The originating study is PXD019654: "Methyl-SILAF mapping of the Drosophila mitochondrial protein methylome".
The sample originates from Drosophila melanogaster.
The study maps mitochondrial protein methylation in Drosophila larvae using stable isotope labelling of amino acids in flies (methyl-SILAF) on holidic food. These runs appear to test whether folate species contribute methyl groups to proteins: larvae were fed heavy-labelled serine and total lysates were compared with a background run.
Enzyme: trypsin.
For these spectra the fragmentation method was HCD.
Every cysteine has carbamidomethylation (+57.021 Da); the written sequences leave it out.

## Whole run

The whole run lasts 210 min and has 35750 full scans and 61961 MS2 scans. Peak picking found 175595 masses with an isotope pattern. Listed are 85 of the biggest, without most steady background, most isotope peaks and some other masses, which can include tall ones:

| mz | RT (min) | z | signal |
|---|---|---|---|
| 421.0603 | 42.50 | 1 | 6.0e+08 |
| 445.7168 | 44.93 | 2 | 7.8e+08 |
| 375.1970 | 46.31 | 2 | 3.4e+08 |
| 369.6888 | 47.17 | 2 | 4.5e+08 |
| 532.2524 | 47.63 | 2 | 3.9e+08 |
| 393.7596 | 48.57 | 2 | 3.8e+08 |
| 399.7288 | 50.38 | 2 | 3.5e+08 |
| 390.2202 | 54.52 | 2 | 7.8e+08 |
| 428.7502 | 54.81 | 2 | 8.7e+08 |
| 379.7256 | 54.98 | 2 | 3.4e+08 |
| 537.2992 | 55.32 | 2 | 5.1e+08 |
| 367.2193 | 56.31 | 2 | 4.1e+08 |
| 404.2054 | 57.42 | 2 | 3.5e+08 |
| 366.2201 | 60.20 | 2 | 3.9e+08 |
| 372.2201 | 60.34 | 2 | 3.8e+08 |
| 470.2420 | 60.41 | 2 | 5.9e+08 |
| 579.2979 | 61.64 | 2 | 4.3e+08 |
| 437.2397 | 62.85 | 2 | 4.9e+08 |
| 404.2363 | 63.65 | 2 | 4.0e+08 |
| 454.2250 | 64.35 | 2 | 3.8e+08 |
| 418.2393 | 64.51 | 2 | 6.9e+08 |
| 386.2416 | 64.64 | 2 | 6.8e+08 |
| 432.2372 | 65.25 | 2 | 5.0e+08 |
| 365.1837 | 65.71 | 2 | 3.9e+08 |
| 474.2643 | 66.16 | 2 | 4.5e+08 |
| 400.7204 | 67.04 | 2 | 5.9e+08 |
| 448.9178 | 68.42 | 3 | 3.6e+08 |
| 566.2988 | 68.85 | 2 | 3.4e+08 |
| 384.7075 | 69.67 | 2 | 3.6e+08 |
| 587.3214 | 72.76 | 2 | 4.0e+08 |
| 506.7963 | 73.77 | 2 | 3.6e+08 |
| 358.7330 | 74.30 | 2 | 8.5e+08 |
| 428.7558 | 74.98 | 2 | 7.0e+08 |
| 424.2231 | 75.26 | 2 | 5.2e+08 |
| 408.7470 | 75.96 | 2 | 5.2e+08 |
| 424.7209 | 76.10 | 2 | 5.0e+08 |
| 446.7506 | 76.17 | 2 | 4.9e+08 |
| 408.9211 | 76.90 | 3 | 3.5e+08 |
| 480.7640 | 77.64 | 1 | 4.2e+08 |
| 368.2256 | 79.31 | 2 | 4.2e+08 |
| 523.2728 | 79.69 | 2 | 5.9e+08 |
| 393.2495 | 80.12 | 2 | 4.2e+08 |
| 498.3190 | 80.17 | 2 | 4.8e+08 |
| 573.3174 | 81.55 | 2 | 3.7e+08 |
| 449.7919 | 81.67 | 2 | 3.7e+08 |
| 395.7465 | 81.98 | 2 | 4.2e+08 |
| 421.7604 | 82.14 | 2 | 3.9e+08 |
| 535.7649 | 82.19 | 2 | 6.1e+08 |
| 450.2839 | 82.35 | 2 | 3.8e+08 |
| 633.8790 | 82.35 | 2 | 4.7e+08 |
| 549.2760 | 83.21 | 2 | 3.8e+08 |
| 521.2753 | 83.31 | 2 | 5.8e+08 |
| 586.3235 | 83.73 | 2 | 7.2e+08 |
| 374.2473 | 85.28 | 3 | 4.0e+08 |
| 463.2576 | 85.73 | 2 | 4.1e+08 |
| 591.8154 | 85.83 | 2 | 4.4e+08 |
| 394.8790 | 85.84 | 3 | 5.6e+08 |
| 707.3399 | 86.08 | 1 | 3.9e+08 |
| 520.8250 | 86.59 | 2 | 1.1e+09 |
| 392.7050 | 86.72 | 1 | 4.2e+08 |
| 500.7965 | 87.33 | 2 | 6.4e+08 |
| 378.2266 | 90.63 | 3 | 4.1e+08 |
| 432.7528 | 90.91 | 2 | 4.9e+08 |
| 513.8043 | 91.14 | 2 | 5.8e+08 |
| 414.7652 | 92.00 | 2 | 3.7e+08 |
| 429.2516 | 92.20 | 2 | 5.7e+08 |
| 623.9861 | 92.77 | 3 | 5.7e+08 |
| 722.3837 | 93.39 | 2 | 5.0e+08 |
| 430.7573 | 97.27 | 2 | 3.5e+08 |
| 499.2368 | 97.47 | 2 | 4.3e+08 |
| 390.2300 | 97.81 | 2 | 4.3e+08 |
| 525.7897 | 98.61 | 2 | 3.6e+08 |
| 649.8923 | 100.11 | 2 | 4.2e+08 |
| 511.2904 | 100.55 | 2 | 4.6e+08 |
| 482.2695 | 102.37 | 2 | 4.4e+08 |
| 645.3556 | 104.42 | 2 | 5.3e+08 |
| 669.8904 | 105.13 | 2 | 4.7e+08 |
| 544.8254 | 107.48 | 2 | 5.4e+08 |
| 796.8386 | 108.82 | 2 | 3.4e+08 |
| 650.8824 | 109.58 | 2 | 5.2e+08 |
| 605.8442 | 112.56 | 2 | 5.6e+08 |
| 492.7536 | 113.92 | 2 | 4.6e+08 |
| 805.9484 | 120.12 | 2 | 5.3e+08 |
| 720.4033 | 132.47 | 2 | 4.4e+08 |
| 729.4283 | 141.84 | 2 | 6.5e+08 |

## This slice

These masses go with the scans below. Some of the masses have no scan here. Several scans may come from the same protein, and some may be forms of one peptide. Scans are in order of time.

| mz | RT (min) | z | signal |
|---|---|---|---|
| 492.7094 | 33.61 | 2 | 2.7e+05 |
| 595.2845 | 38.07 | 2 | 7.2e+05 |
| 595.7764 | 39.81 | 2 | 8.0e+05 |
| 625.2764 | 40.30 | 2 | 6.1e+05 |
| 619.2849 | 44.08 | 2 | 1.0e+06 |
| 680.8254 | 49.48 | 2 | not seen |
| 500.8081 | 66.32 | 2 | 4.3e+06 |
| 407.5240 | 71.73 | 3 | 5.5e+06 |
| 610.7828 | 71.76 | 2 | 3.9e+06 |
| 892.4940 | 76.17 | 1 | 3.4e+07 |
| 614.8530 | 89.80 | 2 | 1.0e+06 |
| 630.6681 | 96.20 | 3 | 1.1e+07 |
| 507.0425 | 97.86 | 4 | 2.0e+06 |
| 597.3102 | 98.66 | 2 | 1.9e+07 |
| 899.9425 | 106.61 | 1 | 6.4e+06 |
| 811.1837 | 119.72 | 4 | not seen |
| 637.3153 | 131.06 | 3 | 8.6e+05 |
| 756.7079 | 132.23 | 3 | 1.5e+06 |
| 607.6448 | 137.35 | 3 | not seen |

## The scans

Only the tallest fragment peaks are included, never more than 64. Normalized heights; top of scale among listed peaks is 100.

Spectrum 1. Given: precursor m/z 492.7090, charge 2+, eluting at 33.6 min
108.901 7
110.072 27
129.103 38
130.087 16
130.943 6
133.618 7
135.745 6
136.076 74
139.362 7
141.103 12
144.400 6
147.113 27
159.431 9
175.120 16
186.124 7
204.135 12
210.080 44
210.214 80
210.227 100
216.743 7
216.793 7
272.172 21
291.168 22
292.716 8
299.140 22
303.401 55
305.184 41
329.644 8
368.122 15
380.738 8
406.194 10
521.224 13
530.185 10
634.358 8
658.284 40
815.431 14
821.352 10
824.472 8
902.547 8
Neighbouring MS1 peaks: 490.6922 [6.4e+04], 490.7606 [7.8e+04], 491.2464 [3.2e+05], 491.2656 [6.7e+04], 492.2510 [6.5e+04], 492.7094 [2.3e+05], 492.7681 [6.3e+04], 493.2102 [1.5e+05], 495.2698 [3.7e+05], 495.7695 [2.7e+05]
Candidates, best first:
1. YYHDDSGK	99%
Fragment ions: imm(H) (110.072), y1-H2O (129.103), y1-NH3 (130.087), imm(Y) (136.076), y1 (147.113), y2-H2O (186.124), y2 (204.135), y3 (291.168), a2 (299.140), y6++ (329.644), int. HDD (368.122), y4 (406.194), y5 (521.224), y6 (658.284), y7 (821.352)

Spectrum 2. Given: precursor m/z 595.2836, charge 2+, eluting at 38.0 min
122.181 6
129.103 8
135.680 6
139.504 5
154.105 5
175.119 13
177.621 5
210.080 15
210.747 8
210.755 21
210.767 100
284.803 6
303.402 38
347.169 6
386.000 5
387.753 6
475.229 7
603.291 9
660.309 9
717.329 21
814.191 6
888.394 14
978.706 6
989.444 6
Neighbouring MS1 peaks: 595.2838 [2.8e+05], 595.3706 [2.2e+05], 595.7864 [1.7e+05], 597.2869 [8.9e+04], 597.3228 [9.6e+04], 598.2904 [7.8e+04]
Candidates, best first:
1. ISTGNGGGAGAGDR	99%
Fragment ions: y1 (175.119), y3 (347.169), y5 (475.229), y7 (603.291), y8 (660.309), y9 (717.329), y11 (888.394), y12 (989.444)

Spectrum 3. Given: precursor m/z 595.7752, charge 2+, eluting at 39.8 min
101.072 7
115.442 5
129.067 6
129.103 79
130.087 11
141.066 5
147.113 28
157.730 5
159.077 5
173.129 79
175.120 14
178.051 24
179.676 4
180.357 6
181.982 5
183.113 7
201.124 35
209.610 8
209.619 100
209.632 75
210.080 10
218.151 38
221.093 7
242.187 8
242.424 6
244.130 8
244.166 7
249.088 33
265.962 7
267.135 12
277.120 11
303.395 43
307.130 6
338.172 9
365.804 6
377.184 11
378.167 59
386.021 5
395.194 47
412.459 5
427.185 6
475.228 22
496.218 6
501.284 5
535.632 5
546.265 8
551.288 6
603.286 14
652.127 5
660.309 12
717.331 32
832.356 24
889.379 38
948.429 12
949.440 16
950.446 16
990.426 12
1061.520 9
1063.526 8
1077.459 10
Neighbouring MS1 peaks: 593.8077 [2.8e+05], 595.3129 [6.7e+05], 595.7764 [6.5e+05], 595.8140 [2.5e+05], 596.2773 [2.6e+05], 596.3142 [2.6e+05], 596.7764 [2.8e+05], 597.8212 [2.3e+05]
Compared with scan 2, this peptide measures about 0.98 Da heavier. The peaks in common include scan 2's y1, y5, y7, y8 and y9. Moved by the same mass: that scan's y11 to 889.379, y12 to 990.426.
Candidates, best first:
1. ISTGN(deam)GGGAGAGDR	99%
Fragment ions: a2 (173.129), y1 (175.120), b2-H2O (183.113), b2 (201.124), y5 (475.228), y6 (546.265), y7 (603.286), y8 (660.309), y9 (717.331), y10 (832.356), y11 (889.379), y12 (990.426), y13 (1077.459)

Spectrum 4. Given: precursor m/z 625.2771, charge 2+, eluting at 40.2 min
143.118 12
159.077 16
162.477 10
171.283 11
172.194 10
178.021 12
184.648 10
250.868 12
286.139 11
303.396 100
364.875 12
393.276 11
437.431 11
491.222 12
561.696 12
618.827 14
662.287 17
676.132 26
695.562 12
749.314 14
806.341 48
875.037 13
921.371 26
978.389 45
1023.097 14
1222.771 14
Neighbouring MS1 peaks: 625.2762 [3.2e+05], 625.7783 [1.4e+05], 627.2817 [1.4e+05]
Candidates, best first:
1. TGLGDGSGNGSGDR	99%
Fragment ions: b2 (159.077), int. LGD (286.139), y5 (491.222), y7 (662.287), y8 (749.314), y9 (806.341), y10 (921.371), y11 (978.389)

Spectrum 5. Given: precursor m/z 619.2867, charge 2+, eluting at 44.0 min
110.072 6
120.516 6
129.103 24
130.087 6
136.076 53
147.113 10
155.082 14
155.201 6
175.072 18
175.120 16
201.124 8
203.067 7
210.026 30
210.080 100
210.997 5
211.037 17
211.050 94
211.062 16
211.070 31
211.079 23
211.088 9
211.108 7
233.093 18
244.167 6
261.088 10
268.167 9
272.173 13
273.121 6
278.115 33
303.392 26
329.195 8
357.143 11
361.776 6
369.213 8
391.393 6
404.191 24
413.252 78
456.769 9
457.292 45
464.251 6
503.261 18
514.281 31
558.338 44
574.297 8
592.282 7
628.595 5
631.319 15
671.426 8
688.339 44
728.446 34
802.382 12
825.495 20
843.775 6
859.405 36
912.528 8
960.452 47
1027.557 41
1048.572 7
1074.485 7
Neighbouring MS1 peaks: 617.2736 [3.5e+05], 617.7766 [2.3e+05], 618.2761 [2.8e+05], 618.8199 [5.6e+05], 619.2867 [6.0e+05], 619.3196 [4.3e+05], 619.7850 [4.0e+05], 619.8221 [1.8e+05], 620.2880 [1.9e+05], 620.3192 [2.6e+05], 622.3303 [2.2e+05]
Candidates, best first:
1. YNTGNGGAVGGDR	99%
Fragment ions: imm(Y) (136.076), y1 (175.120), b2-NH3 (261.088), y2-NH3 (273.121), b2 (278.115), y4 (404.191), y5 (503.261), y6 (574.297), y7 (631.319), y8 (688.339), y9 (802.382), y10 (859.405), y11 (960.452)

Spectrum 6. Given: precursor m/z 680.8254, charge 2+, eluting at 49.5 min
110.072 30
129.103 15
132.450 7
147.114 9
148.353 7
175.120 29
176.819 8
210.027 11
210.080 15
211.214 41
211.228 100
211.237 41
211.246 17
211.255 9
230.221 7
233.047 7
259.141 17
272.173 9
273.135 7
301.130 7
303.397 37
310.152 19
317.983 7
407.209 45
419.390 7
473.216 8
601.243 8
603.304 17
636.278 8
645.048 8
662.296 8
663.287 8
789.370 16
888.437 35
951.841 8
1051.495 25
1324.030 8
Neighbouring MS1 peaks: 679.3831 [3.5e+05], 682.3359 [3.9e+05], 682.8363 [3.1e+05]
Candidates, best first:
1. ATHYVADAHGYR	90%
Fragment ions: imm(H) (110.072), y1 (175.120), b3 (310.152), b4 (473.216), y5 (603.304), y7 (789.370), y8 (888.437), y9 (1051.495)

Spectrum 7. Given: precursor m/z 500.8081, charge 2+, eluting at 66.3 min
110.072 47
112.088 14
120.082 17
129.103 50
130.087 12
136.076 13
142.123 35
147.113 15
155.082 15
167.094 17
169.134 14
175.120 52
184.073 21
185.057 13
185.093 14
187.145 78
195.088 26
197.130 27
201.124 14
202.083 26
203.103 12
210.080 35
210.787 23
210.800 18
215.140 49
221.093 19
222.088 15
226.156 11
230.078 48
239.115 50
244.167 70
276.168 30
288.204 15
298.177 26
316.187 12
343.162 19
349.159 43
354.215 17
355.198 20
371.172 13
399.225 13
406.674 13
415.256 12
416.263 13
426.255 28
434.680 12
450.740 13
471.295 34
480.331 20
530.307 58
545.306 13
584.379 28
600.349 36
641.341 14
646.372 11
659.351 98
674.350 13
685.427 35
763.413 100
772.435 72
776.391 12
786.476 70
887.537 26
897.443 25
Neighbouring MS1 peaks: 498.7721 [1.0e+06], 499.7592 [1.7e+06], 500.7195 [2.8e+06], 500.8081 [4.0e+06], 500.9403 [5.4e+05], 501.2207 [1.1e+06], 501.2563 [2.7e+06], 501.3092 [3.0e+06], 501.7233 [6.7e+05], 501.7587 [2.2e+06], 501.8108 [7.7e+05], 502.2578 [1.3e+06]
Candidates, best first:
1. ITTTIVQPK	99%
Fragment ions: y1-H2O (129.103), y1-NH3 (130.087), y1 (147.113), a2 (187.145), b2-H2O (197.130), b2 (215.140), y2-H2O (226.156), y2 (244.167), b3-H2O (298.177), b3 (316.187), y3-H2O (354.215), y3-NH3 (355.198), b4-H2O (399.225), int. TTIV (415.256), y4 (471.295), y5 (584.379), y6 (685.427), y7 (786.476)

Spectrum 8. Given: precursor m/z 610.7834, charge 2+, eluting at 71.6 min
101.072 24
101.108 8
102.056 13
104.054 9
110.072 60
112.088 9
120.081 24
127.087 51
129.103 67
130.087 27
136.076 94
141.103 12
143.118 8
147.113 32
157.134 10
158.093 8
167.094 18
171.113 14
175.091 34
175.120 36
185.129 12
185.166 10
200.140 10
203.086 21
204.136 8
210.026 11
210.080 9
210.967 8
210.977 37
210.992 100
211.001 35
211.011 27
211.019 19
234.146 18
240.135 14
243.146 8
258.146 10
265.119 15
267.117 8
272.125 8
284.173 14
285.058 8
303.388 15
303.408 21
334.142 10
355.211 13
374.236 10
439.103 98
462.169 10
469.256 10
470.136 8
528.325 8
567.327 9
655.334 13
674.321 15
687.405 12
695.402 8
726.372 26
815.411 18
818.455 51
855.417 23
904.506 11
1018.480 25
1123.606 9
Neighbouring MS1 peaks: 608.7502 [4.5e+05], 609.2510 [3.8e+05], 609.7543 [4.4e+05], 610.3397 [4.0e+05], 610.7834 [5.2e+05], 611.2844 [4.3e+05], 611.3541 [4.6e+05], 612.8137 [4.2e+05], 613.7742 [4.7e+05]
Candidates, best first:
1. AMYEAWNAHK	99%
Fragment ions: imm(K) (101.108), imm(E) (102.056), imm(M) (104.054), imm(H) (110.072), y1-H2O (129.103), y1-NH3 (130.087), imm(Y) (136.076), y1 (147.113), a2 (175.091), b2 (203.086), y2 (284.173), y3 (355.211), y4 (469.256), y5 (655.334), y6 (726.372), y7 (855.417), y8 (1018.480)

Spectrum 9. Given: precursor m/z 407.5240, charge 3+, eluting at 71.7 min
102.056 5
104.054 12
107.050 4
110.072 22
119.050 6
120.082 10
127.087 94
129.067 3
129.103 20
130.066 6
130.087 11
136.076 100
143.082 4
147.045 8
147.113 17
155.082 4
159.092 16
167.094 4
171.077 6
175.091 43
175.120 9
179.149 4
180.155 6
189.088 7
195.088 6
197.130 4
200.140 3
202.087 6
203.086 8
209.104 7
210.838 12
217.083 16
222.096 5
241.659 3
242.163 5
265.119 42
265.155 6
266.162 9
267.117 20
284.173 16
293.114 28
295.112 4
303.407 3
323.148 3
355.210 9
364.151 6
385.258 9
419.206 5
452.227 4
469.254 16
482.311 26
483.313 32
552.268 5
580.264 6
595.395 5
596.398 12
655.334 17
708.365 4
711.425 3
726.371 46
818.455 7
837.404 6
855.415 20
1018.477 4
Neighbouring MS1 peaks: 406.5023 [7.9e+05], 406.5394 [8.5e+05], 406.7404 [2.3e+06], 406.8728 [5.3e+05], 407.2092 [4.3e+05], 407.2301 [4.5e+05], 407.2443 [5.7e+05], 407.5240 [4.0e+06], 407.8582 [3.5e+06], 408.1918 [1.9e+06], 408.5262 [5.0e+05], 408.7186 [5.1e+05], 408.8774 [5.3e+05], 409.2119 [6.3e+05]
Same neutral mass as scan 8, in a different charge state and at about the same time. Recurring here: that scan's y1, y2, y3, y4, y5, y6, y7 and y8.
Candidates, best first:
1. AMYEAWNAHK	99%
Fragment ions: imm(E) (102.056), imm(M) (104.054), imm(H) (110.072), y1-H2O (129.103), y1-NH3 (130.087), imm(Y) (136.076), y1 (147.113), imm(W) (159.092), a2 (175.091), b2 (203.086), int. AH (209.104), int. YE-CO (265.119), y2-H2O (266.162), int. MY-CO (267.117), y2 (284.173), int. YE (293.114), int. MY (295.112), int. NAH (323.148), y3 (355.210), int. YEA (364.151), y7-H2O++ (419.206), y4-NH3 (452.227), y4 (469.254), y5 (655.334), y6 (726.371), y7-H2O (837.404), y7 (855.415), y8 (1018.477)

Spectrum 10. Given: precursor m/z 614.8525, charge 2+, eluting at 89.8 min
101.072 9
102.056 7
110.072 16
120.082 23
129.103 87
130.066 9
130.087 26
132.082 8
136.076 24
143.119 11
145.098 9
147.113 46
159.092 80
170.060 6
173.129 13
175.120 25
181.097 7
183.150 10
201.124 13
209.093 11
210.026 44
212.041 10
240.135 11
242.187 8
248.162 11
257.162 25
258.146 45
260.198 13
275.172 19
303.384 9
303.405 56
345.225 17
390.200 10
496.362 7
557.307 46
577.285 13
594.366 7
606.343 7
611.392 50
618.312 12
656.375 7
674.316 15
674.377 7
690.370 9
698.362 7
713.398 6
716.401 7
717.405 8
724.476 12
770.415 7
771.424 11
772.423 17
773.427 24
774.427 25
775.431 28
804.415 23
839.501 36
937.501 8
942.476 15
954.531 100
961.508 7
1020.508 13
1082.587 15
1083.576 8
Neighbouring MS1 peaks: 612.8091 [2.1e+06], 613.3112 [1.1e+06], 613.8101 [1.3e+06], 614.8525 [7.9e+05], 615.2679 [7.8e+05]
Candidates, best first:
1. RLILDIDDQK	99%
Fragment ions: imm(Q) (101.072), y1-H2O (129.103), y1-NH3 (130.087), y1 (147.113), y2-H2O (257.162), y2-NH3 (258.146), y2 (275.172), y3 (390.200), b4 (496.362), b5-NH3 (594.366), parent-NH3++ (606.343), b5 (611.392), y5 (618.312), b6 (724.476), b7 (839.501), b8-NH3 (937.501), y8-NH3 (942.476), b8 (954.531), b9 (1082.587)

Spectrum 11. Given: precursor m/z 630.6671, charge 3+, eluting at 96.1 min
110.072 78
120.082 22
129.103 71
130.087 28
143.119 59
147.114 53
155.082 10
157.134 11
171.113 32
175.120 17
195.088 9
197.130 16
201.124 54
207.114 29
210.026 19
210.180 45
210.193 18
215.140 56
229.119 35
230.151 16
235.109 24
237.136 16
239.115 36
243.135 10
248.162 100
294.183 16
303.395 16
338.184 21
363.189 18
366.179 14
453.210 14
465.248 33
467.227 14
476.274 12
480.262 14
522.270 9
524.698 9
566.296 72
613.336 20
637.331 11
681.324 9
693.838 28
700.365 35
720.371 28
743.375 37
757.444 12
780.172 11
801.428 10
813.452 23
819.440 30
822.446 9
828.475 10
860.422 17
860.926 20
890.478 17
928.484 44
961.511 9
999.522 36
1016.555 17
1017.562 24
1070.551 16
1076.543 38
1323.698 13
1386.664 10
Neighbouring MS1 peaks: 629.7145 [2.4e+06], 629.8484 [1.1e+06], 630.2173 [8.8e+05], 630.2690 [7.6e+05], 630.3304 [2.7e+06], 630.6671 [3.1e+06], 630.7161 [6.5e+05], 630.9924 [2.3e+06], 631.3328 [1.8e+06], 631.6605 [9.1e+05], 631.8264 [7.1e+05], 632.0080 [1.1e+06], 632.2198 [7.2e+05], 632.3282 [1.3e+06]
Candidates, best first: none found
Some peaks fit a peptide that may have been co-isolated: AVSFVGSDQAGKYIYER/3 at m/z 630.65, with b2 (171.113), y1 (175.120), y3 (467.227), y5 (743.375), y7 (928.484), y8 (999.522), y12 (1386.664)

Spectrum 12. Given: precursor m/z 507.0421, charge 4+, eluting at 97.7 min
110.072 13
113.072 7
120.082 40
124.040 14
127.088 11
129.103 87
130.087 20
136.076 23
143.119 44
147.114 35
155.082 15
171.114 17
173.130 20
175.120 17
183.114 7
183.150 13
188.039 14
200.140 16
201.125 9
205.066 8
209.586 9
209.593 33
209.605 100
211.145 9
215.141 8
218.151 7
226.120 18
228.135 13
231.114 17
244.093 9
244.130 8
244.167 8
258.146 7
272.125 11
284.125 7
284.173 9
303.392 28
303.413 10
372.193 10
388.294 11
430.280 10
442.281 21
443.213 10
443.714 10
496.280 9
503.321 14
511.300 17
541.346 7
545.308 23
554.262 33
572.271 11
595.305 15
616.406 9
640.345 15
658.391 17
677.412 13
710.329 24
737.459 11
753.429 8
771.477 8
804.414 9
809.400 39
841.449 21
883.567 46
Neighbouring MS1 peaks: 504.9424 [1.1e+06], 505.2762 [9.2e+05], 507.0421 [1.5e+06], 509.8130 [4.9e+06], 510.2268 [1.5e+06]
Candidates, best first:
1. QATVGDVNIDKPGILDLKK via the M+1 peak	90%
Fragment ions: y1-H2O (129.103), y1-NH3 (130.087), y1 (147.114), b3-NH3 (284.125), y3 (388.294), y4 (503.321), b6-H2O (554.262), b6 (572.271), y5 (616.406), y12++ (677.412), y8 (883.567)

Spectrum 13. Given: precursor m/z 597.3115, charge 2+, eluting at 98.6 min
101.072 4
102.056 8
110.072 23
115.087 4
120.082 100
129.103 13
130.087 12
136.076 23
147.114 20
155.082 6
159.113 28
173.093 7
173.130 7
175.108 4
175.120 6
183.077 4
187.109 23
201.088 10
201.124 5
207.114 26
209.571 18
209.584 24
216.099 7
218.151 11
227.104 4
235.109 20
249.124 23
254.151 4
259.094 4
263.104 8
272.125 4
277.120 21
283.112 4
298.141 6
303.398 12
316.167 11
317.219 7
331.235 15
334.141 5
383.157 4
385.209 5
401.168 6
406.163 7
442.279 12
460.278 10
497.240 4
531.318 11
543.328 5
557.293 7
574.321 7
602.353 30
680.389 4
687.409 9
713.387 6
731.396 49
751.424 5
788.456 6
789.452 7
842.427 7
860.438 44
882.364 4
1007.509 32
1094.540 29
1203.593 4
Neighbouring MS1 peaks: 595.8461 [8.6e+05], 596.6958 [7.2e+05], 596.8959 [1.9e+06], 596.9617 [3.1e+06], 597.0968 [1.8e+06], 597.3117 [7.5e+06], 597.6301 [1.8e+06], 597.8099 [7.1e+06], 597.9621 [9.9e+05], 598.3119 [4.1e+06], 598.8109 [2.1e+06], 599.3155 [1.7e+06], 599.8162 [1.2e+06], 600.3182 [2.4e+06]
Candidates, best first:
1. VSFEEAAELAK	99%
Fragment ions: imm(E) (102.056), imm(F) (120.082), y1-H2O (129.103), y1-NH3 (130.087), y1 (147.114), a2 (159.113), int. EA-CO (173.093), int. EA-H2O (183.077), b2 (187.109), int. EA (201.088), y2-NH3 (201.124), int. SF-CO (207.114), y2 (218.151), int. SF (235.109), int. FE-CO (249.124), int. EE (259.094), int. EAA (272.125), int. FE (277.120), b3-H2O (316.167), y3 (331.235), int. AAEL (385.209), int. EEAA (401.168), int. FEE (406.163), y4 (460.278), y5 (531.318), y6 (602.353), y7-H2O (713.387), y7 (731.396), y8-H2O (842.427), y8 (860.438), y9 (1007.509), y10 (1094.540)

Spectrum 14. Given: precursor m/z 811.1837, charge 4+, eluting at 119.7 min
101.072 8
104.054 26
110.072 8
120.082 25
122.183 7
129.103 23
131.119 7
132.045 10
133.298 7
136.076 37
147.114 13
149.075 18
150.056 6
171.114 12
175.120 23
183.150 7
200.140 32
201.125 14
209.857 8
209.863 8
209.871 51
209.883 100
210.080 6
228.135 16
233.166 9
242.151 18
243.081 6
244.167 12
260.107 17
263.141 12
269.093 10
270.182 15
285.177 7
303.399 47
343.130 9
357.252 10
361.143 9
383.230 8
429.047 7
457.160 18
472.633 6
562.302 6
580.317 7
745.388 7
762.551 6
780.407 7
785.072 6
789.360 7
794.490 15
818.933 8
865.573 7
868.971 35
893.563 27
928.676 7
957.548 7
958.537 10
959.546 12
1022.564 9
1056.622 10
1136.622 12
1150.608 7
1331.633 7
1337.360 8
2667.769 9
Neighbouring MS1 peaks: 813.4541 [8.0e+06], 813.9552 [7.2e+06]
Candidates, best first: none found

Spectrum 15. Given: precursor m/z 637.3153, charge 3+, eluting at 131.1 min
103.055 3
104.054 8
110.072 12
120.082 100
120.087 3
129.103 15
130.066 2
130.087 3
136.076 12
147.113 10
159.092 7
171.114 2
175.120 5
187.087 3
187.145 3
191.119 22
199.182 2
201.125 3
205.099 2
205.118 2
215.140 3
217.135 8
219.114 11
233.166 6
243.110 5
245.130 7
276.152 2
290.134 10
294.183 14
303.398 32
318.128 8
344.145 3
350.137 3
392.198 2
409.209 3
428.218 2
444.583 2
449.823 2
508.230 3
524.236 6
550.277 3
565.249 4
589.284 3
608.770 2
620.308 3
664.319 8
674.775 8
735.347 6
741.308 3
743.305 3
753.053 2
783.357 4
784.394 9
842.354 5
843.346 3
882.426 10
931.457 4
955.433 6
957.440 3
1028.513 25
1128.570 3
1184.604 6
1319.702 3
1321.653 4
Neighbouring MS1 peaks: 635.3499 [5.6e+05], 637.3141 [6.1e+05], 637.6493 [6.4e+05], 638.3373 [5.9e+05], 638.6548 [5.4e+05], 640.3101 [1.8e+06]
Candidates, best first:
1. FANGAQHGVPFFLDDFK	99%
Fragment ions: imm(H) (110.072), imm(F) (120.082), y1-H2O (129.103), y1-NH3 (130.087), y1 (147.113), a2 (191.119), int. PF-CO (217.135), b2 (219.114), int. ANG (243.110), int. PF (245.130), y2 (294.183), int. LDD (344.145), int. PFF (392.198), y3 (409.209), y4 (524.236), int. PFFLD (620.308), b8 (783.357), y6 (784.394), b9 (882.426), y7 (931.457), y8 (1028.513), y10 (1184.604), y11 (1321.653)

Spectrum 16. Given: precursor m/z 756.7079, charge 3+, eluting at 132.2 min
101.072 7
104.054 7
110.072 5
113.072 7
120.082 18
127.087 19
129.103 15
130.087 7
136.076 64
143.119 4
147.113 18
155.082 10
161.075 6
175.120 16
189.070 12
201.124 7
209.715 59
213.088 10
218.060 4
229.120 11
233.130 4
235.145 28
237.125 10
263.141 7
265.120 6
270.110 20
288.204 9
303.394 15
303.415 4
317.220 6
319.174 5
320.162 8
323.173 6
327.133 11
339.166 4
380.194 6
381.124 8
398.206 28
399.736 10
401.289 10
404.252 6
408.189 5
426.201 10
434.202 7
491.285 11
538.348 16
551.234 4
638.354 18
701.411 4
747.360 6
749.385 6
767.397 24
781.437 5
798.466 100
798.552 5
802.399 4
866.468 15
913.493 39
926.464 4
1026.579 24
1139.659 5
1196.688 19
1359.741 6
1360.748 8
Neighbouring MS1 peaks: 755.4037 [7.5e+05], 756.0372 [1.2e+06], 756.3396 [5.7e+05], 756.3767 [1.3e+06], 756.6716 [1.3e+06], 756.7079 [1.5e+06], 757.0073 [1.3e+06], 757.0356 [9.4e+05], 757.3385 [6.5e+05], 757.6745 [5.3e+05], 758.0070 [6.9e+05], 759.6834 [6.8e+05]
Candidates, best first:
1. GPDGVTYGCYGLIDPYHLLR via the M+2 peak	99%
Fragment ions: imm(H) (110.072), a2 (127.087), imm(Y) (136.076), b2 (155.082), y1 (175.120), int. VT (201.124), int. PD (213.088), int. GC (218.060), int. ID (229.120), int. TY-CO (237.125), int. TY (265.120), b3 (270.110), y2 (288.204), b4 (327.133), int. YGC (381.124), a5 (398.206), y6++ (399.736), y3 (401.289), b5-H2O (408.189), b5 (426.201), y4 (538.348), y5 (701.411), y6-NH3 (781.437), y6 (798.466), y7 (913.493), y8 (1026.579), y9 (1139.659), y10 (1196.688), y11 (1359.741), y11 13C (1360.748)

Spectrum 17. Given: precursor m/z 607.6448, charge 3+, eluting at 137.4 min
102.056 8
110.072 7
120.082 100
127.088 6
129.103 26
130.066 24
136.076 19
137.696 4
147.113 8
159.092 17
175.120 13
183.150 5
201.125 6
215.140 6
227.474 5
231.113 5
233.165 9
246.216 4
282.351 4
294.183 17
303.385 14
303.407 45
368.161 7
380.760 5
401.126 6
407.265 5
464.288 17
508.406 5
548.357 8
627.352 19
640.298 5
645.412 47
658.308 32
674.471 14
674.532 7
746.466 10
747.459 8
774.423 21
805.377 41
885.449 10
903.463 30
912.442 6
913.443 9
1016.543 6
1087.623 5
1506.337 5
Candidates, best first:
1. KPTDSEFLEFYGLFK	99%
Fragment ions: imm(E) (102.056), imm(F) (120.082), y1-H2O (129.103), imm(Y) (136.076), y1 (147.113), y2 (294.183), int. FYG (368.161), y3 (407.265), y4 (464.288), y5 (627.352), b6-H2O (640.298), b6 (658.308), y6 (774.423), b7 (805.377), y7-H2O (885.449), y7 (903.463), y8 (1016.543)

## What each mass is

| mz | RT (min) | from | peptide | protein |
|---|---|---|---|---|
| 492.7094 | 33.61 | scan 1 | YYHDDSGK | frm |
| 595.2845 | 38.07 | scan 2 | ISTGNGGGAGAGDR | frm |
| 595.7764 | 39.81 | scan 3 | ISTGN(deam)GGGAGAGDR | frm |
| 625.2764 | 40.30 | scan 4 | TGLGDGSGNGSGDR | frm |
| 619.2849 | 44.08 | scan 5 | YNTGNGGAVGGDR | frm |
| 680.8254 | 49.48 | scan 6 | ATHYVADAHGYR | frm |
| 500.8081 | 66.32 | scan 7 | ITTTIVQPK | frm |
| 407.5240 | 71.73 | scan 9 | AMYEAWNAHK | Acbp4 |
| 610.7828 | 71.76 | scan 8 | AMYEAWNAHK | Acbp4 |
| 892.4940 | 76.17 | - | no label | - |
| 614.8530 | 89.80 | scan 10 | RLILDIDDQK | frm |
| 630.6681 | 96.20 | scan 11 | no label | - |
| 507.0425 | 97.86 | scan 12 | QATVGDVNIDKPGILDLKK via the M+1 peak | Acbp4 |
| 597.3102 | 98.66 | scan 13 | VSFEEAAELAK | Acbp4 |
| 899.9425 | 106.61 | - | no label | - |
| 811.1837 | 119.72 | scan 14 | no label | - |
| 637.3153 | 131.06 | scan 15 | FANGAQHGVPFFLDDFK | frm |
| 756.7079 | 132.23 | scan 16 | GPDGVTYGCYGLIDPYHLLR via the M+2 peak | frm |
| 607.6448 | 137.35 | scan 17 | KPTDSEFLEFYGLFK | Acbp4 |

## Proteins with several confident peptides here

- Scans 1, 2, 3, 4, 5, 6, 7, 10, 15 and 16: 9 peptides of Farmer, isoform H (frm, B7Z0B9). These scans cover residues 29-38, 72-103, 147-163, 331-358, 409-421, 485-492 and 749-757 of its 1180 residues.
- Scans 8, 9, 12, 13 and 17: 4 peptides of Acyl-CoA binding protein 4 (Acbp4, Q9VS20). These scans cover residues 2-12, 17-50 and 52-61 of its 84 residues.